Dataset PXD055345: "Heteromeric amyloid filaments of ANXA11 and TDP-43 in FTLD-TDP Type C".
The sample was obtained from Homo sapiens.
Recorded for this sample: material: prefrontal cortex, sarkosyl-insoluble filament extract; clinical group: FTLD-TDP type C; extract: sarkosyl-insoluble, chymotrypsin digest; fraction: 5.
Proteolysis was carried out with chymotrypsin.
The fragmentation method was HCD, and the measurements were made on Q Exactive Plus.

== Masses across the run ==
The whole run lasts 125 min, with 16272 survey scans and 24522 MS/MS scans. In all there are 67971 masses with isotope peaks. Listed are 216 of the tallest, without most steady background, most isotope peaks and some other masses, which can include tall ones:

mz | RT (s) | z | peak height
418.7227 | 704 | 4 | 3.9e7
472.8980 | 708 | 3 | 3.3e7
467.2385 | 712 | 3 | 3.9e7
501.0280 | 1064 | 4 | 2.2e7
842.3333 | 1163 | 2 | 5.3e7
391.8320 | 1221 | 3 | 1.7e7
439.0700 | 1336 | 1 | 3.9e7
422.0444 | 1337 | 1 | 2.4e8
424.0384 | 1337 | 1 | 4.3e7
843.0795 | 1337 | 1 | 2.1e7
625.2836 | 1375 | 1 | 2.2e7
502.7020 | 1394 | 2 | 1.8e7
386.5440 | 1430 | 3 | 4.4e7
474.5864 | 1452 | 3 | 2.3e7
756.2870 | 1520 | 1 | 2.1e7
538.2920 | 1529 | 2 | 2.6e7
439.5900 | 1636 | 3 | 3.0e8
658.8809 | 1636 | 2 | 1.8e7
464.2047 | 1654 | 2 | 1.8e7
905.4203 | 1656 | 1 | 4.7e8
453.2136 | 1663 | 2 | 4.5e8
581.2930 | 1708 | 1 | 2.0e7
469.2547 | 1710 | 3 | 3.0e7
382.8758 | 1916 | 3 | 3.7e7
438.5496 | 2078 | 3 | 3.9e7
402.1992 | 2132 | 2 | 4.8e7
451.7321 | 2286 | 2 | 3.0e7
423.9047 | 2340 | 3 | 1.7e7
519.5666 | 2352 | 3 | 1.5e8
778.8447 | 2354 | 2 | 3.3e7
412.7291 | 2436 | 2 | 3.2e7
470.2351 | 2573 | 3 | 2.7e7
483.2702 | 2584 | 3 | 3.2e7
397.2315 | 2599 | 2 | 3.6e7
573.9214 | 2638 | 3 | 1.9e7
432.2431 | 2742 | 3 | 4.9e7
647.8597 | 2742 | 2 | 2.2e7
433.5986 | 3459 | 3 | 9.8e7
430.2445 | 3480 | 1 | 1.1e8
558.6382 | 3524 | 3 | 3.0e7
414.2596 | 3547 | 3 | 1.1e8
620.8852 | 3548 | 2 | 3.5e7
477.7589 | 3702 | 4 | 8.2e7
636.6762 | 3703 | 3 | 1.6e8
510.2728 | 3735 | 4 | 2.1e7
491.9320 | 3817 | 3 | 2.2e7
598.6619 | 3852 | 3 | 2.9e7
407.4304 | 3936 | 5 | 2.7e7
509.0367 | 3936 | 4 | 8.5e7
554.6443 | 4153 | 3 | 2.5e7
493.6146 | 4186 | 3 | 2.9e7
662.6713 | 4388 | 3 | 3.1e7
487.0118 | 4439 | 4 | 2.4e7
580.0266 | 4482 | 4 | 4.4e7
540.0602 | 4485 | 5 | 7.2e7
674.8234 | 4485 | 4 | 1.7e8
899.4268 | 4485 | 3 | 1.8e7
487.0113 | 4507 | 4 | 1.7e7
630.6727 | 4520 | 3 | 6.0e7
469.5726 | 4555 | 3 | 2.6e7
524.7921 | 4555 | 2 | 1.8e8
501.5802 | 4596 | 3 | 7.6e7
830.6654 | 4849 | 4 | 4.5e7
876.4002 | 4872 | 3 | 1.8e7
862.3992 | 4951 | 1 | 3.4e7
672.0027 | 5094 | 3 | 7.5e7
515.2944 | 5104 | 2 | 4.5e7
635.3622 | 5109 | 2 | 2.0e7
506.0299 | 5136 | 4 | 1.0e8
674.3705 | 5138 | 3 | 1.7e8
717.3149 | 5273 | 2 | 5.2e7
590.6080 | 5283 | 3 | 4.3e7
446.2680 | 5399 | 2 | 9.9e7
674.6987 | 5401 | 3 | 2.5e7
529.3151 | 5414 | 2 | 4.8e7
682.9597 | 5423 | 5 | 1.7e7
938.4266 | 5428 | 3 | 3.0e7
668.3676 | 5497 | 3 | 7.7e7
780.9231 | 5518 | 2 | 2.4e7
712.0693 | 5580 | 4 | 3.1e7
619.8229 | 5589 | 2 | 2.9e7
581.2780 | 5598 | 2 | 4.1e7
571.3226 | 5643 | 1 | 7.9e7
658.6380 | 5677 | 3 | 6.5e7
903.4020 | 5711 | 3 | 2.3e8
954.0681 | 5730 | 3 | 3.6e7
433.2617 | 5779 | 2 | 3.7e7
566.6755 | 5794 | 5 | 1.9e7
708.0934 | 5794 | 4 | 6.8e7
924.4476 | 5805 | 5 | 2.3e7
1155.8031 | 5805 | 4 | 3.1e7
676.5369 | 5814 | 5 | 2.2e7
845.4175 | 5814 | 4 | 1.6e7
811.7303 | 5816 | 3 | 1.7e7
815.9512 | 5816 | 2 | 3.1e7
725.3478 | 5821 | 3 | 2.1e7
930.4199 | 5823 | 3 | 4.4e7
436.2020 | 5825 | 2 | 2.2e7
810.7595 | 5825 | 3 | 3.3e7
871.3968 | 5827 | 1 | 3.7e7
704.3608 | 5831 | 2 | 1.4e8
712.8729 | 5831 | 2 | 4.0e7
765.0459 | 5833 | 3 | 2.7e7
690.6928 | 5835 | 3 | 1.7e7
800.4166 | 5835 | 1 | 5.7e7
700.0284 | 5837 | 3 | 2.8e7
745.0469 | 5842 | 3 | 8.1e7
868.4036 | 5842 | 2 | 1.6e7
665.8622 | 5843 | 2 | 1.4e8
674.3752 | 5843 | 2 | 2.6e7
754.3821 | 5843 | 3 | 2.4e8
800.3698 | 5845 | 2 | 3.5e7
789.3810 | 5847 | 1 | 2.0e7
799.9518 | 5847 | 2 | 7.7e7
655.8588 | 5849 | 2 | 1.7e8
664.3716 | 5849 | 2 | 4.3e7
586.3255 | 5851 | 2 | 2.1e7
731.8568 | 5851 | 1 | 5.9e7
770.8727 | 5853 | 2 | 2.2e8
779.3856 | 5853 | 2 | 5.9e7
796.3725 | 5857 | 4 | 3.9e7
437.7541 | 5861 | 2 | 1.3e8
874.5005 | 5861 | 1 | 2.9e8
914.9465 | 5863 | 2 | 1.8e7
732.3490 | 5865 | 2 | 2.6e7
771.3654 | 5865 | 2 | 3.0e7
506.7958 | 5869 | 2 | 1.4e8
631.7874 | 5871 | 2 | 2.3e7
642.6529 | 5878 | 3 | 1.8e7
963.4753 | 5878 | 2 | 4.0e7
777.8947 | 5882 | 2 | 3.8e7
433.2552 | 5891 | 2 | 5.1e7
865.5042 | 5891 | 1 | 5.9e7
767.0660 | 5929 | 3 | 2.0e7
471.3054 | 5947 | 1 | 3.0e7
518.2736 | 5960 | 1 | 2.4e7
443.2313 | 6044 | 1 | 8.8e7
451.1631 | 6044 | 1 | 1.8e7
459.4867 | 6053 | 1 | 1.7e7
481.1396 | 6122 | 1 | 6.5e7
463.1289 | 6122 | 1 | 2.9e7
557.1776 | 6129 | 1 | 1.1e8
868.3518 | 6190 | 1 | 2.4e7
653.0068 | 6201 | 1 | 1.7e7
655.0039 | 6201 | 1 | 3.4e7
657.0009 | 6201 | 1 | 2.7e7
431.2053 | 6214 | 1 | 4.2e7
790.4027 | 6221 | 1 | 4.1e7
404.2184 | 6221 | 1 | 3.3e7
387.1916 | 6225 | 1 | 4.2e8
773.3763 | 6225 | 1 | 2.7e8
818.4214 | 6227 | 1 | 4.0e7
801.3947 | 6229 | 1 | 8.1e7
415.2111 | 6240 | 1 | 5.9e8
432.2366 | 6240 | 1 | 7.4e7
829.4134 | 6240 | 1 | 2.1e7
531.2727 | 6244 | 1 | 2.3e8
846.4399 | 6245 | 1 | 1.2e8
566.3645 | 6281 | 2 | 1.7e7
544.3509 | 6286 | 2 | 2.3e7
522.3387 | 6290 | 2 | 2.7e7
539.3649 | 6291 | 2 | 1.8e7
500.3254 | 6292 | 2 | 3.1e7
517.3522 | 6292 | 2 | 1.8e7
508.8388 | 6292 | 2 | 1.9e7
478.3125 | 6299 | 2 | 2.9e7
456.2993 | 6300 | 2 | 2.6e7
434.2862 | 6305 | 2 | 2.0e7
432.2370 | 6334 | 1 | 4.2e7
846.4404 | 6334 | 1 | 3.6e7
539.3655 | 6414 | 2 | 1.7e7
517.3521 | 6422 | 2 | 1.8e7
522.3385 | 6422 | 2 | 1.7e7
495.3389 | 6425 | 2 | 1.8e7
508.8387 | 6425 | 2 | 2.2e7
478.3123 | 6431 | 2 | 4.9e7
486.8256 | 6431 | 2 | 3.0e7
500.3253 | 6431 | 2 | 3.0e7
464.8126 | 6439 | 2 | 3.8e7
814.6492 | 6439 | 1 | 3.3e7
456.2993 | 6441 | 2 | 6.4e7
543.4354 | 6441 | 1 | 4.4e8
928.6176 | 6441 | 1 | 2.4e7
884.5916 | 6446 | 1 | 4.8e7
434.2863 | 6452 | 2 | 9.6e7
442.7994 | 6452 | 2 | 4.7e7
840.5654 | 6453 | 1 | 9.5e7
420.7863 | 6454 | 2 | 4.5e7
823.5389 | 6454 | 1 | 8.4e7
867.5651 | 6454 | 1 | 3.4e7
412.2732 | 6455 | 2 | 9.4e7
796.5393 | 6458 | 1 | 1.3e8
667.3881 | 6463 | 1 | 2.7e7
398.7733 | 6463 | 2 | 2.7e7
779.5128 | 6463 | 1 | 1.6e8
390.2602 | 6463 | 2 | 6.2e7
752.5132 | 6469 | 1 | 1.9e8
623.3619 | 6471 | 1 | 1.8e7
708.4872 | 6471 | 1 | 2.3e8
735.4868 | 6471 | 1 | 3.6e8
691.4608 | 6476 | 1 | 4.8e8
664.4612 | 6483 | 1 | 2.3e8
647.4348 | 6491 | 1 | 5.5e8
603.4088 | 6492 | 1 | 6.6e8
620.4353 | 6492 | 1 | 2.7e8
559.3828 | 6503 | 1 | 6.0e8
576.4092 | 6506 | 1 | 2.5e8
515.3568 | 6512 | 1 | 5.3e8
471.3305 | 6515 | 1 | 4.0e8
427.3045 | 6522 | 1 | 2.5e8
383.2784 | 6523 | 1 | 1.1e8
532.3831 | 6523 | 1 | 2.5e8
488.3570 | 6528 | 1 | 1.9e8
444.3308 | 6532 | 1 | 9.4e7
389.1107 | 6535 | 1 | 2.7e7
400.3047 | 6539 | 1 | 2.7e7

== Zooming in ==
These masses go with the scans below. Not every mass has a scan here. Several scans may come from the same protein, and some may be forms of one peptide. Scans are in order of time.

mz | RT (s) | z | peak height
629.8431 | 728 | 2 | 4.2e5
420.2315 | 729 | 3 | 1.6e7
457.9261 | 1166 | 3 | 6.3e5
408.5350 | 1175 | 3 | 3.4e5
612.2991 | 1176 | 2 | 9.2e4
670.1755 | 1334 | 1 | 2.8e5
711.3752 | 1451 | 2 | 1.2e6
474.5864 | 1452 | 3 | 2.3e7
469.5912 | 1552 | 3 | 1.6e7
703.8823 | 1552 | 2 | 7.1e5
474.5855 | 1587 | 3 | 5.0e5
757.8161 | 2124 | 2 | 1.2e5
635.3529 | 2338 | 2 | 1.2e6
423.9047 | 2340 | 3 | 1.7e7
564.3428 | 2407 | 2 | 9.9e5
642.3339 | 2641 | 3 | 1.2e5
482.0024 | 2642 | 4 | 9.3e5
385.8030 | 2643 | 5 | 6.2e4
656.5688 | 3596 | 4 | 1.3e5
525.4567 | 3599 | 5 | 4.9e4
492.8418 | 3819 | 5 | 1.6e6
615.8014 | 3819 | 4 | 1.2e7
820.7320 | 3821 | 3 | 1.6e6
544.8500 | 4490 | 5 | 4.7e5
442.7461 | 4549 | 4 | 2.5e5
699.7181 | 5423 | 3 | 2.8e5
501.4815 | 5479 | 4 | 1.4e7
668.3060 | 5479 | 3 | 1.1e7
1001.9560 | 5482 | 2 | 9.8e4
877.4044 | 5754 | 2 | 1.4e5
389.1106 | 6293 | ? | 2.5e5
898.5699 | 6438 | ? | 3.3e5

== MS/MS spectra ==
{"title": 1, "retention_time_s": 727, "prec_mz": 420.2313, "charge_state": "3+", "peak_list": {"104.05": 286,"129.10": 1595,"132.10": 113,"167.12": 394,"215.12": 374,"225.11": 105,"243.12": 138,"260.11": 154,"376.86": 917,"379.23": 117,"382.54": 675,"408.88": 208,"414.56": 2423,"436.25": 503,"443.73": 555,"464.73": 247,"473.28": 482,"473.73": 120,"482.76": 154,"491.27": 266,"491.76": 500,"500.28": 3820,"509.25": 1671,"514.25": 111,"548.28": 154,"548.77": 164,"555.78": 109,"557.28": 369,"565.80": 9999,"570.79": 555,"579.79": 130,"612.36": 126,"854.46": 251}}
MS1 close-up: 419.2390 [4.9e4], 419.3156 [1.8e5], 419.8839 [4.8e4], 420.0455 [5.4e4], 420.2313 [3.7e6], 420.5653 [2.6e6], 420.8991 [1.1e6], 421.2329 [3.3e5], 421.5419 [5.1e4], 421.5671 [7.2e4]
Peptide matches:
  KMQNQRGGRAL (0.99)
Source protein: Ferritin light chain (FTL, P02792)
Assignments: {"104.05": "Imm-M", "132.10": "y1", "243.12": "b2-NH3", "260.11": "internal MQ", "379.23": "y7(2+)", "414.56": "p-NH3(3+)", "436.25": "y8(2+)", "473.28": "y5", "491.76": "y9-NH3(2+)", "500.28": "y9(2+)", "555.78": "b10-NH3(2+)", "557.28": "y10-NH3(2+)", "565.80": "y10(2+)", "612.36": "y6-NH3", "854.46": "y8-NH3"}

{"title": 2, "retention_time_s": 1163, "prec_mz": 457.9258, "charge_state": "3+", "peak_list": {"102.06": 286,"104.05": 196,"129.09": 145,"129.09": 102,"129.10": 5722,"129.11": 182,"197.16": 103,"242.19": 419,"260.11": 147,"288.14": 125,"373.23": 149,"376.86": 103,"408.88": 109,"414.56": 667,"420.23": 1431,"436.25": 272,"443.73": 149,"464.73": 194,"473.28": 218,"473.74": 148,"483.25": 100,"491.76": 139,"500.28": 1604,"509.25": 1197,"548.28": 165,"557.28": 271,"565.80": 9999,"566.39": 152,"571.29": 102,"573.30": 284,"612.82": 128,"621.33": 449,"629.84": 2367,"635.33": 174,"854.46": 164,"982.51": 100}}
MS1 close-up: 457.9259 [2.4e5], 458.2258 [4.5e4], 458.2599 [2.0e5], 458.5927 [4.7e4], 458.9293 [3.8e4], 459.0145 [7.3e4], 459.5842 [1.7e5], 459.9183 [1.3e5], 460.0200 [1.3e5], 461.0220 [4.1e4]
Compared with scan 1, the neutral mass is about 113.08 Da heavier. Shared peaks include scan 1's y5, y8(2+), y9(2+) and y10(2+).
Peptide matches:
  LKMQNQRGGRAL (0.90)
Source protein: Ferritin light chain (FTL, P02792)
Assignments: {"104.05": "Imm-M", "129.11": "Imm-R", "242.19": "b2", "260.11": "internal MQ", "373.23": "b3", "420.23": "y11(3+)", "436.25": "y8(2+)", "473.28": "y5", "491.76": "y9-NH3(2+)", "500.28": "y9(2+)", "557.28": "y10-NH3(2+)", "565.80": "y10(2+)", "621.33": "y11-NH3(2+)", "629.84": "y11(2+)", "854.46": "y8-NH3", "982.51": "y9-NH3"}

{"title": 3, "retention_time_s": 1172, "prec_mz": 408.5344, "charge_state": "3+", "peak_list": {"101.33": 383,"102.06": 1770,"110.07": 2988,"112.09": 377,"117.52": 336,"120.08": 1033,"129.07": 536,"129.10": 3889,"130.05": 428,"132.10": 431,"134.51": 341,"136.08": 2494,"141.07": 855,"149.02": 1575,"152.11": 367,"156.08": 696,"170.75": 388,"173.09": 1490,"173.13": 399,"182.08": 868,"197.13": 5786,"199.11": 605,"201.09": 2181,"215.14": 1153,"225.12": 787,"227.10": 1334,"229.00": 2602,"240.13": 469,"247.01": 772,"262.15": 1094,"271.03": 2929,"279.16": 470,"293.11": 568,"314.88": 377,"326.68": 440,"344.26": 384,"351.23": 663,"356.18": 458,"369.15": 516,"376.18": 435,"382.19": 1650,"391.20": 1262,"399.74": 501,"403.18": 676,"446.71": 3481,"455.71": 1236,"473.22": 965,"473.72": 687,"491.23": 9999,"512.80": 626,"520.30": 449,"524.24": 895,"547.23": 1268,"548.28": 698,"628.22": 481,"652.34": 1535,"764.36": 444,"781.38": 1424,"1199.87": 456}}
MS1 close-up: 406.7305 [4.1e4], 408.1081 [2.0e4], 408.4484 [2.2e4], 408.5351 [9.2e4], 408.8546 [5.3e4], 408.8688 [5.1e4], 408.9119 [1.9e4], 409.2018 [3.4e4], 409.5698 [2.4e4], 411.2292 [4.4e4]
Peptide matches:
  ELAEEKREGY (0.99)
Source protein: Ferritin light chain (FTL, P02792)
Assignments: {"102.06": "a1", "112.09": "Imm-R-NH3", "136.08": "Imm-Y", "182.08": "y1", "215.14": "a2", "225.12": "b2-H2O", "326.68": "y5(2+)", "382.19": "y6-H2O(2+)", "391.20": "y6(2+)", "446.71": "y7-H2O(2+)", "455.71": "y7(2+)", "491.23": "y8(2+)", "524.24": "y4", "652.34": "y5", "764.36": "y6-NH3", "781.38": "y6"}

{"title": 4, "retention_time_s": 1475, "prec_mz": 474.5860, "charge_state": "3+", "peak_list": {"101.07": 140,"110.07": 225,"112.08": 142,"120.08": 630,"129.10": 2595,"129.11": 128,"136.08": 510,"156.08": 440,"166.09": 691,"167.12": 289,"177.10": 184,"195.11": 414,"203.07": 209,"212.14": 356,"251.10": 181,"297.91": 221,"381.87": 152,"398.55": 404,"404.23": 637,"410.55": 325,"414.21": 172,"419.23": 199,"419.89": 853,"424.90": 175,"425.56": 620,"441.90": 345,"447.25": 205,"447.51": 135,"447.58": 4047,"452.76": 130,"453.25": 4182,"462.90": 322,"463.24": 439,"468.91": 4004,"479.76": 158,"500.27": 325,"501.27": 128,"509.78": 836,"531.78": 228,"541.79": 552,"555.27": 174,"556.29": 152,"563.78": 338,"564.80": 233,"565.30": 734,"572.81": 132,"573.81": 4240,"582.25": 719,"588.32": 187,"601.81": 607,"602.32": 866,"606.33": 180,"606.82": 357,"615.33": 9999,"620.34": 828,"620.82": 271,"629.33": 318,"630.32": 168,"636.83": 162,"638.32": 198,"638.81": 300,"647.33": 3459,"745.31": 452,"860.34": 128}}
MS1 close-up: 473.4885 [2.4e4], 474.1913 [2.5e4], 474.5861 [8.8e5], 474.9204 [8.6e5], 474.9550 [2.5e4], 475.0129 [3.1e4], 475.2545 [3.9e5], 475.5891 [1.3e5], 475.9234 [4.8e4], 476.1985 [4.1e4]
Peptide matches:
  KM(ox)QNQRGGRALF (0.99)
Source protein: Ferritin light chain (FTL, P02792)
Assignments: {"101.07": "Imm-Q", "120.08": "Imm-F", "129.11": "Imm-R", "166.09": "y1", "212.14": "b2-CH4SO", "452.76": "y8(2+)", "453.25": "p-CH4SO(3+)", "468.91": "p-NH3(3+)", "501.27": "y9-NH3(2+)", "509.78": "y9(2+)", "563.78": "b10-NH3(2+)", "565.30": "y10-NH3(2+)", "573.81": "y10(2+)", "615.33": "y11-CH4SO(2+)", "638.81": "y11-NH3(2+)", "647.33": "y11(2+)"}

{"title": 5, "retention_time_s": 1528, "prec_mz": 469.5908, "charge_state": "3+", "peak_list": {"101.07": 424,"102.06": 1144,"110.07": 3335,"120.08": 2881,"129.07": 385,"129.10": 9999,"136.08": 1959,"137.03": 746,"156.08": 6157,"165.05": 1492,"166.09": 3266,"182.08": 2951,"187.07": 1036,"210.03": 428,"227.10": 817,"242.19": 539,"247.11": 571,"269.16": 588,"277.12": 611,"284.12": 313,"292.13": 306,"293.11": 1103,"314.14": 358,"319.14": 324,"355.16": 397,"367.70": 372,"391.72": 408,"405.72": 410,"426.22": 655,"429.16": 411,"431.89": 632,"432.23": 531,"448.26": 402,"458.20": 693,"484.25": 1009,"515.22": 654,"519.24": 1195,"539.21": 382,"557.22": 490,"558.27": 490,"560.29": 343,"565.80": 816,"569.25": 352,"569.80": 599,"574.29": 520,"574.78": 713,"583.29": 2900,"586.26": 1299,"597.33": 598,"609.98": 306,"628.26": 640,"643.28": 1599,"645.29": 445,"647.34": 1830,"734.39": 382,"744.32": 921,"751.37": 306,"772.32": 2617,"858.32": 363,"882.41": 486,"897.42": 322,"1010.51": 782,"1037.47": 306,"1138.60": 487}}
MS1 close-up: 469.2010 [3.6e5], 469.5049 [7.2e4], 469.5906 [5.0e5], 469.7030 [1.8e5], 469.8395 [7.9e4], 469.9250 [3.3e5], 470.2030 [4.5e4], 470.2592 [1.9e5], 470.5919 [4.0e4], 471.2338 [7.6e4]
Peptide matches:
  IKKMGDHLTNLH (0.99)
Source protein: Ferritin light chain (FTL, P02792)
Assignments: {"110.07": "Imm-H", "156.08": "y1", "242.19": "b2", "269.16": "y2", "367.70": "y6(2+)", "405.72": "b7(2+)", "431.89": "y11(3+)", "484.25": "y4", "519.24": "y9(2+)", "569.80": "b10(2+)", "574.29": "y10-H2O(2+)", "574.78": "y10-NH3(2+)", "583.29": "y10(2+)", "597.33": "y5", "647.34": "y11(2+)", "734.39": "y6", "1138.60": "b10"}

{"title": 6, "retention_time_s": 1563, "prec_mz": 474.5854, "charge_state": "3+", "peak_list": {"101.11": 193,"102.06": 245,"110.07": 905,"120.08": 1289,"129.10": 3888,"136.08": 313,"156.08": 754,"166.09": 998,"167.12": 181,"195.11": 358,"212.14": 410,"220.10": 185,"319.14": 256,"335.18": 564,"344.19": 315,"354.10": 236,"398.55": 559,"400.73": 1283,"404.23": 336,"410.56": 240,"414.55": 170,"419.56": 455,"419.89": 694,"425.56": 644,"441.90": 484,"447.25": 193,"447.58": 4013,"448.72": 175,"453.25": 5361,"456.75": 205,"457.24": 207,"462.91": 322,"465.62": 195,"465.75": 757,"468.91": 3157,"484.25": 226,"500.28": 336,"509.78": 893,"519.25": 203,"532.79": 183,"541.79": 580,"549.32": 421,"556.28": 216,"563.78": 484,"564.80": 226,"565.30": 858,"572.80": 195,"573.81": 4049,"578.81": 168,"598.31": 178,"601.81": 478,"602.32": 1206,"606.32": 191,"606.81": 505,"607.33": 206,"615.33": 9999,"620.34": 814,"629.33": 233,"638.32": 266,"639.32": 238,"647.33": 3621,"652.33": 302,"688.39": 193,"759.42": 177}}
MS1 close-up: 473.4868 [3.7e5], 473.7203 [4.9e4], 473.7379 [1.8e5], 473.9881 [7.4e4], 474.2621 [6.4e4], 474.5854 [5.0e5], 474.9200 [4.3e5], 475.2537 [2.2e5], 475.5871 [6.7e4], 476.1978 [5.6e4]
The same precursor as scan 4. Shared peaks include that scan's y1, y9(2+), y10(2+) and y11(2+).
Peptide matches:
  KM(ox)QNQRGGRALF (0.90)
Source protein: Ferritin light chain (FTL, P02792)
Assignments: {"101.11": "a1", "120.08": "Imm-F", "166.09": "y1", "212.14": "b2-CH4SO", "453.25": "p-CH4SO(3+)", "468.91": "p-NH3(3+)", "509.78": "y9(2+)", "563.78": "b10-NH3(2+)", "565.30": "y10-NH3(2+)", "573.81": "y10(2+)", "615.33": "y11-CH4SO(2+)", "647.33": "y11(2+)", "759.42": "y7-NH3"}

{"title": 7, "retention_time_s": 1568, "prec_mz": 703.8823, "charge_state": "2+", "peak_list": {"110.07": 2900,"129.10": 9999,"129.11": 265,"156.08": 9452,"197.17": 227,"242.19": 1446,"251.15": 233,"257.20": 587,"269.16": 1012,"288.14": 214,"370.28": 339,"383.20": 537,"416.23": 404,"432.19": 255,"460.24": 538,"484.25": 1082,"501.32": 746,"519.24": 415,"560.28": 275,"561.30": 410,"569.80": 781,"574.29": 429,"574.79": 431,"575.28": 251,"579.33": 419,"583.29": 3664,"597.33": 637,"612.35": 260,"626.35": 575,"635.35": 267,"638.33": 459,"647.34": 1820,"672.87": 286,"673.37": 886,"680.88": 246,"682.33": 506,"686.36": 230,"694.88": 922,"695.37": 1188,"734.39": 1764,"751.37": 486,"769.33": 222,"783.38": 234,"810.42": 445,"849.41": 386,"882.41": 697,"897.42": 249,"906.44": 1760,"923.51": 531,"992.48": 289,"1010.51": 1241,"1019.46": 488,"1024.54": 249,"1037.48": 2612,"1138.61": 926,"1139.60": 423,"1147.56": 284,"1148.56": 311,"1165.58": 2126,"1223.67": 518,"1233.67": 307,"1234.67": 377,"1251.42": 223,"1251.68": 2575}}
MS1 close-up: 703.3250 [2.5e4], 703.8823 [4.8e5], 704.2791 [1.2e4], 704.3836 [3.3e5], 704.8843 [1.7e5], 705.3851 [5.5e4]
Same neutral mass as scan 5, at another charge. Shared peaks include that scan's y1, y2, y4, y5, y6, y9(2+), y10(2+) and y11(2+).
Peptide matches:
  IKKMGDHLTNLH (0.99)
Source protein: Ferritin light chain (FTL, P02792)
Assignments: {"110.07": "Imm-H", "156.08": "y1", "242.19": "b2", "251.15": "y2-H2O", "257.20": "internal KK", "269.16": "y2", "370.28": "b3", "383.20": "y3", "432.19": "internal KMGD", "484.25": "y4", "501.32": "b4", "519.24": "y9(2+)", "569.80": "b10(2+)", "574.29": "y10-H2O(2+)", "574.79": "y10-H2O(2+) M+1", "579.33": "y5-H2O", "583.29": "y10(2+)", "597.33": "y5", "626.35": "b11(2+)", "647.34": "y11(2+)", "673.37": "b6", "694.88": "p-H2O(2+)", "695.37": "p-NH3(2+)", "734.39": "y6", "810.42": "b7", "849.41": "y7", "906.44": "y8", "923.51": "b8", "1019.46": "y9-H2O", "1037.48": "y9", "1138.61": "b10", "1147.56": "y10-H2O", "1148.56": "y10-NH3", "1165.58": "y10", "1233.67": "b11-H2O", "1234.67": "b11-NH3", "1251.68": "b11"}

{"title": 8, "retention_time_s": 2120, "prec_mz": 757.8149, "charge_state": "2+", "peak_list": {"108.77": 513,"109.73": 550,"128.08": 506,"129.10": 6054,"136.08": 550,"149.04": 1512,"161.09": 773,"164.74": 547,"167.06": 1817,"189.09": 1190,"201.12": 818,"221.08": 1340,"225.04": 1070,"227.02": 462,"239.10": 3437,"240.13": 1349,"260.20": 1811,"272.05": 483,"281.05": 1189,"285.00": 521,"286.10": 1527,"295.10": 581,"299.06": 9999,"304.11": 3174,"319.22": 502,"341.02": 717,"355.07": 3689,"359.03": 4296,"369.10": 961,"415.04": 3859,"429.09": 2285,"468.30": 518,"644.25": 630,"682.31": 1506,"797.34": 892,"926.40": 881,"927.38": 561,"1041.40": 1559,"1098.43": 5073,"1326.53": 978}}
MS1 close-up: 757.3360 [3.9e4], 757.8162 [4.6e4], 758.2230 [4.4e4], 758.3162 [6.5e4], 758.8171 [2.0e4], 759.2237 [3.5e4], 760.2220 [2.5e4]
Peptide matches:
  TSDLGDEN(deam)ERASGY (0.98)
Source protein: Serine hydrolase RBBP9 (RBBP9, O75884)
Assignments: {"136.08": "Imm-Y", "161.09": "a2", "189.09": "b2", "286.10": "b3-H2O", "304.11": "b3", "682.31": "y6", "797.34": "y7", "926.40": "y8", "1041.40": "y9", "1098.43": "y10", "1326.53": "y12"}

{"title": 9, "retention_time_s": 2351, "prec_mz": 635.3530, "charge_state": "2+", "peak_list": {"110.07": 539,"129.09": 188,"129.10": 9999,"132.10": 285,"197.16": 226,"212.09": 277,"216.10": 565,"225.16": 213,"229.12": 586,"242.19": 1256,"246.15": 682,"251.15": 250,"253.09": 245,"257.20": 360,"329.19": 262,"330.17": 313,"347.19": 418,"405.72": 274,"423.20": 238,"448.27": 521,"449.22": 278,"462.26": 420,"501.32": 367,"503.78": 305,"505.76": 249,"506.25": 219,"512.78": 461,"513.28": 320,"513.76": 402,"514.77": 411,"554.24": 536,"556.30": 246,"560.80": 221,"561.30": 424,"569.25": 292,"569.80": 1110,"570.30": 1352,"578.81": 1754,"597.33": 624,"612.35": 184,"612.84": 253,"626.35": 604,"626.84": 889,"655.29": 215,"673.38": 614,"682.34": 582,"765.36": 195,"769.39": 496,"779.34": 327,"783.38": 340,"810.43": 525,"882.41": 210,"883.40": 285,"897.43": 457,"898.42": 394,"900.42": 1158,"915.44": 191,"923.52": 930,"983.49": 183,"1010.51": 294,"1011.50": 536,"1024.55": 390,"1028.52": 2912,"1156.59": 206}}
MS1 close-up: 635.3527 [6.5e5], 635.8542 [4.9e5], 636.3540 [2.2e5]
Compared with scan 7, this peptide measures about 137.06 Da lighter. Recurring here: scan 7's b2, b4, b6, b7, b8 and b10(2+). Shifted by that mass: scan 7's y2 to 132.10 (y1 here), y3 to 246.15 (y2 here), y4 to 347.19 (y3 here), y6 to 597.33 (y5 here), y8 to 769.39 (y7 here).
Peptide matches:
  IKKMGDHLTNL (0.99)
Source protein: Ferritin light chain (FTL, P02792)
Assignments: {"110.07": "Imm-H", "132.10": "y1", "216.10": "internal TN", "225.16": "b2-NH3", "229.12": "y2-NH3", "242.19": "b2", "246.15": "y2", "251.15": "internal HL", "253.09": "internal DH", "257.20": "internal KK", "329.19": "y3-H2O", "330.17": "y3-NH3", "347.19": "y3", "405.72": "b7(2+)", "423.20": "internal GDHL", "462.26": "b8(2+)", "501.32": "b4", "503.78": "b9-H2O(2+)", "505.76": "y9-H2O(2+)", "506.25": "y9-NH3(2+)", "512.78": "b9(2+)", "514.77": "y9(2+)", "560.80": "b10-H2O(2+)", "561.30": "b10-NH3(2+)", "569.80": "b10(2+)", "570.30": "y10-NH3(2+)", "578.81": "y10(2+)", "597.33": "y5", "626.35": "p-H2O(2+)", "626.84": "p-NH3(2+)", "673.38": "b6", "769.39": "y7", "810.43": "b7", "882.41": "y8-H2O", "883.40": "y8-NH3", "900.42": "y8", "923.52": "b8", "1010.51": "y9-H2O", "1011.50": "y9-NH3", "1024.55": "b9", "1028.52": "y9"}

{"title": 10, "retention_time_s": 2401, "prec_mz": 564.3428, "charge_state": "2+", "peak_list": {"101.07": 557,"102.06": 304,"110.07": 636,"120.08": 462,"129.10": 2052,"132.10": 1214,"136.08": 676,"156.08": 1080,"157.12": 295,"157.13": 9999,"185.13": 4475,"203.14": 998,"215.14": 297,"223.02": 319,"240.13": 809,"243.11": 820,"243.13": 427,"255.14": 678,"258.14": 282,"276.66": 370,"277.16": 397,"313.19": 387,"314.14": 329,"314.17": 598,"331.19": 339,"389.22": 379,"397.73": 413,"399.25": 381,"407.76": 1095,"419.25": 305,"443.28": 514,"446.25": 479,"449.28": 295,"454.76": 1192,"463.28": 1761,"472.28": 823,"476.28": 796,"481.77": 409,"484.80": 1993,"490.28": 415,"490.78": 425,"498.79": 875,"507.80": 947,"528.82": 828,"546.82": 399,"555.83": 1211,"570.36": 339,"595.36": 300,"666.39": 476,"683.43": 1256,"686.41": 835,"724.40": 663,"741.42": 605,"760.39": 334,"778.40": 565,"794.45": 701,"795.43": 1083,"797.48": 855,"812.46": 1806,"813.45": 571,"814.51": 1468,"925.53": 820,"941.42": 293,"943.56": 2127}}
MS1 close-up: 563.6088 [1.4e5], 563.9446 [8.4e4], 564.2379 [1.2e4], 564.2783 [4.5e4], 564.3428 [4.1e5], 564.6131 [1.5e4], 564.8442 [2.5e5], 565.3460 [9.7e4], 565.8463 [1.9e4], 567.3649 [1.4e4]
Peptide matches:
  ALEKKLNQAL (0.99)
Source protein: Ferritin light chain (FTL, P02792)
Assignments: {"101.07": "Imm-Q", "102.06": "Imm-E", "132.10": "y1", "157.13": "a2", "185.13": "b2", "203.14": "y2", "215.14": "internal LE-CO", "240.13": "internal EK-H2O", "243.11": "internal NQ", "243.13": "internal LE", "258.14": "internal EK", "313.19": "y3-H2O", "314.17": "b3", "331.19": "y3", "399.25": "b7(2+)", "407.76": "y7(2+)", "454.76": "b8-NH3(2+)", "463.28": "b8(2+)", "472.28": "y8(2+)", "490.28": "b9-NH3(2+)", "490.78": "b9-NH3(2+) M+1", "498.79": "b9(2+)", "528.82": "y9(2+)", "555.83": "p-NH3(2+)", "570.36": "b5", "686.41": "y6", "797.48": "b7", "814.51": "y7", "925.53": "b8", "943.56": "y8"}

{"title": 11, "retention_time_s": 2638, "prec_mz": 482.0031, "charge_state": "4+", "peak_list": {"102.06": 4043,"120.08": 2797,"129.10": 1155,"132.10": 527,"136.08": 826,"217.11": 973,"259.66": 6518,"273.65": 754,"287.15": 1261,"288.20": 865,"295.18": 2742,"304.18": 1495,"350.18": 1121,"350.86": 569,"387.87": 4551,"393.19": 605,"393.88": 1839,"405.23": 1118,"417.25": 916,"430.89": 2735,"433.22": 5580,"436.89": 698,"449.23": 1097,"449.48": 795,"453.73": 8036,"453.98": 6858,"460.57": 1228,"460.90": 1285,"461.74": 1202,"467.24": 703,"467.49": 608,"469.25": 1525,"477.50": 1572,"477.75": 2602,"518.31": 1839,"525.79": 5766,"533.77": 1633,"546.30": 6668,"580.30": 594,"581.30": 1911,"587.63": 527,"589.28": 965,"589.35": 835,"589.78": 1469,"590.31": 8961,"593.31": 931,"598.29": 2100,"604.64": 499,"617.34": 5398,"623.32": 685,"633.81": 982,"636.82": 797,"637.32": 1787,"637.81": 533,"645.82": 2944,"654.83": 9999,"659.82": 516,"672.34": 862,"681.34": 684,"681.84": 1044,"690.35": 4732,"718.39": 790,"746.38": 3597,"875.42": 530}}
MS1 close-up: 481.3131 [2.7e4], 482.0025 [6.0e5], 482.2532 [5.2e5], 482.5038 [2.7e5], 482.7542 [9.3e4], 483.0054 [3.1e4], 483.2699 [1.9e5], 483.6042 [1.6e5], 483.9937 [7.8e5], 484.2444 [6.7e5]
Peptide matches:
  FRELAEEKREGYERL (0.99)
Source protein: Ferritin light chain (FTL, P02792)
Assignments: {"102.06": "Imm-E", "120.08": "Imm-F", "132.10": "y1", "136.08": "Imm-Y", "217.11": "b3(2+)", "273.65": "b4(2+)", "287.15": "b2-NH3", "288.20": "y2", "304.18": "b2", "350.86": "y8(3+)", "393.88": "y9(3+)", "405.23": "a3", "417.25": "y3", "433.22": "b3", "436.89": "y10(3+)", "449.23": "b11(3+)", "460.57": "y11(3+)", "460.90": "y11(3+) M+1", "461.74": "y7(2+)", "477.50": "p-H2O(4+)", "477.75": "p-NH3(4+)", "518.31": "a4", "525.79": "y8(2+)", "546.30": "b4", "581.30": "y9-H2O(2+)", "590.31": "y9(2+)", "593.31": "y14(3+)", "617.34": "b5", "645.82": "y10-H2O(2+)", "654.83": "y10(2+)", "681.34": "y11-H2O(2+)", "681.84": "y11-NH3(2+)", "690.35": "y11(2+)", "718.39": "a6", "746.38": "b6", "875.42": "b7"}

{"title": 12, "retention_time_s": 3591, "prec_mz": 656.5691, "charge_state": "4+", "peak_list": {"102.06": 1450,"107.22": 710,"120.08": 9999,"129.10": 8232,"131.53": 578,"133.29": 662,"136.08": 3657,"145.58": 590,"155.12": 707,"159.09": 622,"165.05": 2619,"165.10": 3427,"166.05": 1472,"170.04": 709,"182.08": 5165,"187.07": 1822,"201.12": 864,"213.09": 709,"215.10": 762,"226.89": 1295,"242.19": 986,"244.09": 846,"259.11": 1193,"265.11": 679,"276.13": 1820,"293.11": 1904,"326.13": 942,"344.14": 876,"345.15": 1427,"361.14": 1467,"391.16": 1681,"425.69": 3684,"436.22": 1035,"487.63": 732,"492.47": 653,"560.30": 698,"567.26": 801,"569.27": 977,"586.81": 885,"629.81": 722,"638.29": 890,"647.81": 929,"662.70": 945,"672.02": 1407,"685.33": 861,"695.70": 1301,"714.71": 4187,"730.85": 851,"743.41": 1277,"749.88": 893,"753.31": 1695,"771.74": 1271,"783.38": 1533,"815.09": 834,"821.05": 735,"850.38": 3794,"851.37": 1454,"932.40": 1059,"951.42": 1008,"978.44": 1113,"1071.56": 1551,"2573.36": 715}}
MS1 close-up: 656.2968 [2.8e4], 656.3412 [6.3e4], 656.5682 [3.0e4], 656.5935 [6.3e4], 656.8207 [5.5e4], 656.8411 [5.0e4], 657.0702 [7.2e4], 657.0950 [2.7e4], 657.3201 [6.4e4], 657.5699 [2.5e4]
Peptide matches:
  FQDIKKPAEDEWGKTPDAMKAAM(ox) (0.98)
Source protein: Ferritin light chain (FTL, P02792)
Assignments: {"102.06": "Imm-E", "120.08": "Imm-F", "159.09": "Imm-W", "166.05": "y1", "259.11": "b2-NH3", "276.13": "b2", "391.16": "b3", "425.69": "y8(2+)", "436.22": "y4", "567.26": "y5", "586.81": "b10(2+)", "638.29": "y6", "743.41": "b6-NH3", "753.31": "y7", "783.38": "y21(3+)", "850.38": "y8", "932.40": "y17(2+)", "951.42": "y9"}

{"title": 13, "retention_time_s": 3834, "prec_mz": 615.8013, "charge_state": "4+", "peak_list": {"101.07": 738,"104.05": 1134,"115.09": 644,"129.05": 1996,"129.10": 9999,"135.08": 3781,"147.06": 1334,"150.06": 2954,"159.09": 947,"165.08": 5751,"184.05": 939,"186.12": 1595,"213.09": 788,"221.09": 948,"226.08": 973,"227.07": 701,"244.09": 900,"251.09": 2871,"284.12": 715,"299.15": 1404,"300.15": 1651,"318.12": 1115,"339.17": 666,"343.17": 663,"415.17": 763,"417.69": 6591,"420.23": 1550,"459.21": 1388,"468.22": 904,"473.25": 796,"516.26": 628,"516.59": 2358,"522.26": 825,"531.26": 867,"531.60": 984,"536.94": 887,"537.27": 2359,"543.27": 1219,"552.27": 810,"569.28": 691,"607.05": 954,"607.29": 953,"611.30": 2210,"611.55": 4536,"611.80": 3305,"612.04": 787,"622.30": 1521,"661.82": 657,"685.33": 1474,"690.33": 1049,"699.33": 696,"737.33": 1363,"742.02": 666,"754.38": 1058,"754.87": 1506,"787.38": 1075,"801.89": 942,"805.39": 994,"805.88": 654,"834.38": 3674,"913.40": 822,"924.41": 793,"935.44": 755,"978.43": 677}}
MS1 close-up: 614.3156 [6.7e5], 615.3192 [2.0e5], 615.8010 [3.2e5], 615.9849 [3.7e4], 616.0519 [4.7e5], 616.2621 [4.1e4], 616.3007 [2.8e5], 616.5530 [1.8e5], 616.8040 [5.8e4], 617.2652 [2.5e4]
Peptide matches:
  QDIKKPAEDEWGKTPDAMKAAM (0.90)
Source protein: Ferritin light chain (FTL, P02792)
Assignments: {"101.07": "a1", "104.05": "Imm-M", "150.06": "y1", "159.09": "Imm-W", "186.12": "internal GK", "213.09": "internal PD", "221.09": "y2", "226.08": "b2-H2O", "227.07": "b2-NH3", "244.09": "b2", "284.12": "internal PDA", "339.17": "b3-H2O", "415.17": "internal PDAM", "417.69": "y8(2+)", "420.23": "y4", "459.21": "y9-H2O(2+)", "468.22": "y9(2+)", "473.25": "internal WGKT", "569.28": "b10-NH3(2+)", "611.30": "p-H2O(4+)", "611.55": "p-NH3(4+)", "611.80": "p-NH3(4+) M+1", "612.04": "p-NH3(4+) M+2", "622.30": "y6", "661.82": "b11-H2O(2+)", "690.33": "b12-H2O(2+)", "699.33": "b12(2+)", "737.33": "y7", "754.38": "b13-H2O(2+)", "754.87": "b13-NH3(2+)", "805.39": "b14-NH3(2+)", "834.38": "y8", "924.41": "y17(2+)", "935.44": "y9"}

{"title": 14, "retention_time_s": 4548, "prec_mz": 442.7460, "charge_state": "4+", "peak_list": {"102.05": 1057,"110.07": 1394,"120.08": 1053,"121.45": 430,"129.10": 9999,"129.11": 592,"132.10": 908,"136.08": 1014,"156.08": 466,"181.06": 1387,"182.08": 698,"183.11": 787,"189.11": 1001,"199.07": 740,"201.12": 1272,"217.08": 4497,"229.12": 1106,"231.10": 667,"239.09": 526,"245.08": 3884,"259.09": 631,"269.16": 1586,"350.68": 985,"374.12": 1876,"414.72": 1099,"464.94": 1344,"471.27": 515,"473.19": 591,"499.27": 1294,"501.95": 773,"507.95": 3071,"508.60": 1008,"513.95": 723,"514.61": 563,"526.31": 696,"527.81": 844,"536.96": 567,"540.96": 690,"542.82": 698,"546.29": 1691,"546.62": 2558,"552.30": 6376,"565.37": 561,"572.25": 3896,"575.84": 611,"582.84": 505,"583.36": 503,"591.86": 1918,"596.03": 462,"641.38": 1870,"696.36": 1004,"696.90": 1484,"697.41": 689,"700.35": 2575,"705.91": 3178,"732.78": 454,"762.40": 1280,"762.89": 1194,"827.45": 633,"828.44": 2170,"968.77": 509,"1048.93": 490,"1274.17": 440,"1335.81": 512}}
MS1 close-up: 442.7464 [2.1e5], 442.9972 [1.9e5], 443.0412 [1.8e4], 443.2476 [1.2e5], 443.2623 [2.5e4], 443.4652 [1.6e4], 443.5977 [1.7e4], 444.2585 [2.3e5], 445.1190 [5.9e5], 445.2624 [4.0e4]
Peptide matches:
  LDEEVKLIKKMGDHL (0.99)
Source protein: Ferritin light chain (FTL, P02792)
Assignments: {"102.05": "Imm-E", "110.07": "Imm-H", "132.10": "y1", "201.12": "a2", "217.08": "internal DE-CO", "229.12": "b2", "231.10": "internal EE-CO", "245.08": "internal DE", "259.09": "internal EE", "269.16": "y2", "350.68": "y6(2+)", "374.12": "internal DEE", "414.72": "y7(2+)", "471.27": "y8(2+)", "473.19": "internal DEEV", "513.95": "y13(3+)", "526.31": "b9-NH3(2+)", "527.81": "y9(2+)", "546.29": "b14(3+)", "546.62": "b14(3+) M+1", "552.30": "y14(3+)", "572.25": "y5", "582.84": "y10-H2O(2+)", "591.86": "y10(2+)", "641.38": "y11(2+)", "696.36": "b6-H2O", "696.90": "y12-H2O(2+)", "700.35": "y6", "705.91": "y12(2+)", "827.45": "b7", "828.44": "y7"}

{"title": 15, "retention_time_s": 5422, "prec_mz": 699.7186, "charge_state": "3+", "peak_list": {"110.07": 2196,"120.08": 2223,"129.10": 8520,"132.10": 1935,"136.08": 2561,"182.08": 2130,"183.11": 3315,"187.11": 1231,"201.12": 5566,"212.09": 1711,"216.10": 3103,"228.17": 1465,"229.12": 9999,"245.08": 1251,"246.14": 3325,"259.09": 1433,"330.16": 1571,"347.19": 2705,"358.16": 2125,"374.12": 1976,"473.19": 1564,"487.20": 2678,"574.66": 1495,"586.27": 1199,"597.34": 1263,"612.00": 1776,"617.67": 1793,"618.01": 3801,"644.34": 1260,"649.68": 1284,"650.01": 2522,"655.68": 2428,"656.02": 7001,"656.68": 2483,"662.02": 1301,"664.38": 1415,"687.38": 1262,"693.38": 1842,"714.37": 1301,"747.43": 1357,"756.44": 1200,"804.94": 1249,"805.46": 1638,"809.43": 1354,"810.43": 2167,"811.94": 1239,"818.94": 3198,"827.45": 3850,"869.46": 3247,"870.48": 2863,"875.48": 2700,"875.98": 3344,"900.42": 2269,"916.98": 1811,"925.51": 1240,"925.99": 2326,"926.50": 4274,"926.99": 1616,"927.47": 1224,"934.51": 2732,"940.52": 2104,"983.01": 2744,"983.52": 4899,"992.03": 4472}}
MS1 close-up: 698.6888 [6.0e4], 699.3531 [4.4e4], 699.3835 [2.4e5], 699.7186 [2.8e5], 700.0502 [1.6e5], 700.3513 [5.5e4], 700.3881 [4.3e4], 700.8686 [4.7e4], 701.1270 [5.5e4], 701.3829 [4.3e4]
Peptide matches:
  LDEEVKLIKKMGDHLTNL picked at isotope +1 (0.99)
Source protein: Ferritin light chain (FTL, P02792)
Assignments: {"110.07": "Imm-H", "132.10": "y1", "201.12": "a2", "216.10": "internal TN", "228.17": "internal VK", "229.12": "b2", "245.08": "internal DE", "246.14": "y2", "259.09": "internal EE", "330.16": "a3", "347.19": "y3", "358.16": "b3", "374.12": "internal DEE", "473.19": "internal DEEV", "487.20": "b4", "586.27": "b5", "597.34": "y5", "664.38": "b11(2+)", "693.38": "p-H2O(3+)", "714.37": "b6", "747.43": "y13-NH3(2+)", "805.46": "y14(2+)", "809.43": "b7-H2O", "810.43": "b7-NH3", "818.94": "b14(2+)", "827.45": "b7", "875.48": "b15(2+)", "875.98": "b15(2+) M+1", "900.42": "y8", "916.98": "b16-H2O(2+)", "925.51": "y16-H2O(2+)", "925.99": "b16(2+)", "926.50": "b16(2+) M+1", "934.51": "y16(2+)", "940.52": "b8", "983.01": "b17(2+)", "983.52": "y17-NH3(2+)", "992.03": "y17(2+)"}

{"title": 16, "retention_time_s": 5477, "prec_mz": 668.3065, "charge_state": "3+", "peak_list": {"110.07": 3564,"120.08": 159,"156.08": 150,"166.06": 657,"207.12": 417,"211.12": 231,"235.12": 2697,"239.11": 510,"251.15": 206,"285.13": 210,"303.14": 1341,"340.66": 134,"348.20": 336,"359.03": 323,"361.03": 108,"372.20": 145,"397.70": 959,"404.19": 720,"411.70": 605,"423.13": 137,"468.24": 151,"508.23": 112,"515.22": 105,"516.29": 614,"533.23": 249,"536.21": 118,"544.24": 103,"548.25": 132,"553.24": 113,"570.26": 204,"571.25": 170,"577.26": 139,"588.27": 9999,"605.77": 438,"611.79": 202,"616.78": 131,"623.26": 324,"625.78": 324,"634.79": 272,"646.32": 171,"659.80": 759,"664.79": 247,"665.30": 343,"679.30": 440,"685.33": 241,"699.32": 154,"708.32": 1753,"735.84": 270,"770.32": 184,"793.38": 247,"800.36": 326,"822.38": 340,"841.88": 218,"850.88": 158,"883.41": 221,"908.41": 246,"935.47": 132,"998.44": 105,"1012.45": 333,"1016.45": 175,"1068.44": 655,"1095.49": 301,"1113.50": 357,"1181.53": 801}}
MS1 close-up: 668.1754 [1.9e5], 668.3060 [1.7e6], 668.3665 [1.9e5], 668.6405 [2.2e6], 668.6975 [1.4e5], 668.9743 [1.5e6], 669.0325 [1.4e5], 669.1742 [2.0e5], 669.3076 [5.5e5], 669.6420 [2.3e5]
Peptide matches:
  GSARTDPHLC(cam)DFLETHF (0.99)
Source protein: Ferritin light chain (FTL, P02792)
Assignments: {"110.07": "Imm-H", "120.08": "Imm-F", "207.12": "internal PH-CO", "211.12": "internal TH-CO", "235.12": "internal PH", "239.11": "internal TH", "251.15": "internal HL", "285.13": "y2-H2O", "303.14": "y2", "348.20": "internal PHL", "372.20": "b4", "404.19": "y3", "411.70": "b8(2+)", "423.13": "internal C(cam)DF", "468.24": "b9(2+)", "515.22": "y4-H2O", "533.23": "y4", "536.21": "internal LC(cam)DF", "548.25": "b10(2+)", "570.26": "b6-H2O", "571.25": "b6-NH3", "588.27": "b6", "605.77": "b11(2+)", "623.26": "internal PHLC(cam)D", "646.32": "y5", "659.80": "y10(2+)", "679.30": "b12(2+)", "685.33": "b7", "699.32": "y11-H2O(2+)", "708.32": "y11(2+)", "735.84": "b13(2+)", "770.32": "internal PHLC(cam)DF", "793.38": "y6", "800.36": "b14(2+)", "822.38": "b8", "841.88": "b15-H2O(2+)", "850.88": "b15(2+)", "908.41": "y7", "935.47": "b9", "1068.44": "y8", "1095.49": "b10", "1181.53": "y9"}

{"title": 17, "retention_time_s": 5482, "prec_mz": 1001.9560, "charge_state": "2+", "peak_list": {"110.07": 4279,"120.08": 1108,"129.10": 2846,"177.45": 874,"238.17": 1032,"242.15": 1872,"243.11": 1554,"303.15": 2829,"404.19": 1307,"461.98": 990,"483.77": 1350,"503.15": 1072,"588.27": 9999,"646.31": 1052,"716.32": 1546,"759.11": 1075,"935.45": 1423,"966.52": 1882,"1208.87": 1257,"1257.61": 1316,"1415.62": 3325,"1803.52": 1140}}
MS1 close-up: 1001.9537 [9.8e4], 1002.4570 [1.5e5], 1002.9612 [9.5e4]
Same neutral mass as scan 16, in a different charge state and at about the same time. Recurring here: scan 16's b6, b9, y2, y3 and y5.
Peptide matches:
  GSARTDPHLC(cam)DFLETHF (0.90)
Source protein: Ferritin light chain (FTL, P02792)
Assignments: {"110.07": "Imm-H", "120.08": "Imm-F", "303.15": "y2", "404.19": "y3", "588.27": "b6", "646.31": "y5", "935.45": "b9", "1415.62": "y11"}

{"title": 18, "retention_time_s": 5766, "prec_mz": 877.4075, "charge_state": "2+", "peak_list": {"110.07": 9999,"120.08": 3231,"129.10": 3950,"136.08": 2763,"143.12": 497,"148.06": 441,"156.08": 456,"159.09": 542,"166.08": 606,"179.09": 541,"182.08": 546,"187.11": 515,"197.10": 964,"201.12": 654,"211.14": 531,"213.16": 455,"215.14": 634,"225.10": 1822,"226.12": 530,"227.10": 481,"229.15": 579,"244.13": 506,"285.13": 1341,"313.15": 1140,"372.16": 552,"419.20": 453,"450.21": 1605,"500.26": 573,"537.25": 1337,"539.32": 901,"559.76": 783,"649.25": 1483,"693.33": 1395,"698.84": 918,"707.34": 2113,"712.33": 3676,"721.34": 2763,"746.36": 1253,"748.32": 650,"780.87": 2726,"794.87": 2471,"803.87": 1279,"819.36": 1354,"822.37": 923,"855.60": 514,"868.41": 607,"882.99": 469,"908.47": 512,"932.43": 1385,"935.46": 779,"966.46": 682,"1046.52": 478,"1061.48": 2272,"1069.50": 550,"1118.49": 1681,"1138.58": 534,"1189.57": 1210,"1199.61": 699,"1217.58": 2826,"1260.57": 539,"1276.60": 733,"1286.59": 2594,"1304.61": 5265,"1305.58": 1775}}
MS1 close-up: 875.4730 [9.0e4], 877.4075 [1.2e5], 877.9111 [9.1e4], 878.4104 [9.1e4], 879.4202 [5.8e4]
Peptide matches:
  FDRDDVALEGVSHFF (0.99)
Source protein: Ferritin light chain (FTL, P02792)
Assignments: {"110.07": "Imm-H", "120.08": "Imm-F", "166.08": "y1", "187.11": "internal VS", "197.10": "internal SH-CO", "225.10": "internal SH", "226.12": "internal GVS-H2O", "244.13": "internal GVS", "285.13": "internal HF", "313.15": "y2", "372.16": "internal SHF", "419.20": "b3", "450.21": "y3", "537.25": "y4", "559.76": "b10(2+)", "649.25": "b5", "693.33": "y6", "712.33": "b13-H2O(2+)", "721.34": "b13(2+)", "746.36": "y13(2+)", "748.32": "b6", "794.87": "b14(2+)", "803.87": "y14(2+)", "819.36": "b7", "822.37": "y7", "868.41": "p-H2O(2+)", "932.43": "b8", "935.46": "y8", "1061.48": "b9", "1118.49": "b10", "1217.58": "b11", "1286.59": "b12-H2O", "1304.61": "b12"}

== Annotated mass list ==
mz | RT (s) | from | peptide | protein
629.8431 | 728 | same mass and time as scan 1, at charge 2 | KMQNQRGGRAL | FTL
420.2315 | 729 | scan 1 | KMQNQRGGRAL | FTL
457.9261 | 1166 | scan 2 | LKMQNQRGGRAL | FTL
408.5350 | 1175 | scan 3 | ELAEEKREGY | FTL
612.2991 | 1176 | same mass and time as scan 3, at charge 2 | ELAEEKREGY | FTL
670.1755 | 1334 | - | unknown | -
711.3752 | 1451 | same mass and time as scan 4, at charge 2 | KM(ox)QNQRGGRALF | FTL
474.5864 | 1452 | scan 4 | KM(ox)QNQRGGRALF | FTL
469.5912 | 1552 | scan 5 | IKKMGDHLTNLH | FTL
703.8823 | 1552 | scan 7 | IKKMGDHLTNLH | FTL
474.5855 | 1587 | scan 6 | KM(ox)QNQRGGRALF | FTL
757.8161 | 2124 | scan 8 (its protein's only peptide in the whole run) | TSDLGDEN(deam)ERASGY | RBBP9 (rests on one peptide)
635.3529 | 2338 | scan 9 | IKKMGDHLTNL | FTL
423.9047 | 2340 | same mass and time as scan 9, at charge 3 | IKKMGDHLTNL | FTL
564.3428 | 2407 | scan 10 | ALEKKLNQAL | FTL
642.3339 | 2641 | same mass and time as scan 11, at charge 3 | FRELAEEKREGYERL | FTL
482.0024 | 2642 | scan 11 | FRELAEEKREGYERL | FTL
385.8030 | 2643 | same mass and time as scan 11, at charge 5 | FRELAEEKREGYERL | FTL
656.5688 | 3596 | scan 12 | FQDIKKPAEDEWGKTPDAMKAAM(ox) | FTL
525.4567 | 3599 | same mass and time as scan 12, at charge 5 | FQDIKKPAEDEWGKTPDAMKAAM(ox) | FTL
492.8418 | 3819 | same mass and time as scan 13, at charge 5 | QDIKKPAEDEWGKTPDAMKAAM | FTL
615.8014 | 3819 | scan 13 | QDIKKPAEDEWGKTPDAMKAAM | FTL
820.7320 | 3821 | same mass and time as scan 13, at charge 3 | QDIKKPAEDEWGKTPDAMKAAM | FTL
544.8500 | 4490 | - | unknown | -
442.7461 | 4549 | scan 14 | LDEEVKLIKKMGDHL | FTL
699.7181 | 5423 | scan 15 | LDEEVKLIKKMGDHLTNL picked at isotope +1 | FTL
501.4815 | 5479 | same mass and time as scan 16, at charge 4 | GSARTDPHLC(cam)DFLETHF | FTL
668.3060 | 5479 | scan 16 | GSARTDPHLC(cam)DFLETHF | FTL
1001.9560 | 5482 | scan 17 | GSARTDPHLC(cam)DFLETHF | FTL
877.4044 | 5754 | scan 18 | FDRDDVALEGVSHFF | FTL
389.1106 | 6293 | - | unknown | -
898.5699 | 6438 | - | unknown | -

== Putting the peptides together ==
- Scans 1, 2, 3, 4, 5, 6, 7, 9, 10, 11, 12, 13, 14, 15, 16, 17 and 18: 14 peptides of Ferritin light chain (FTL, P02792). These scans cover residues 38-111 and 118-153 of its 175 residues.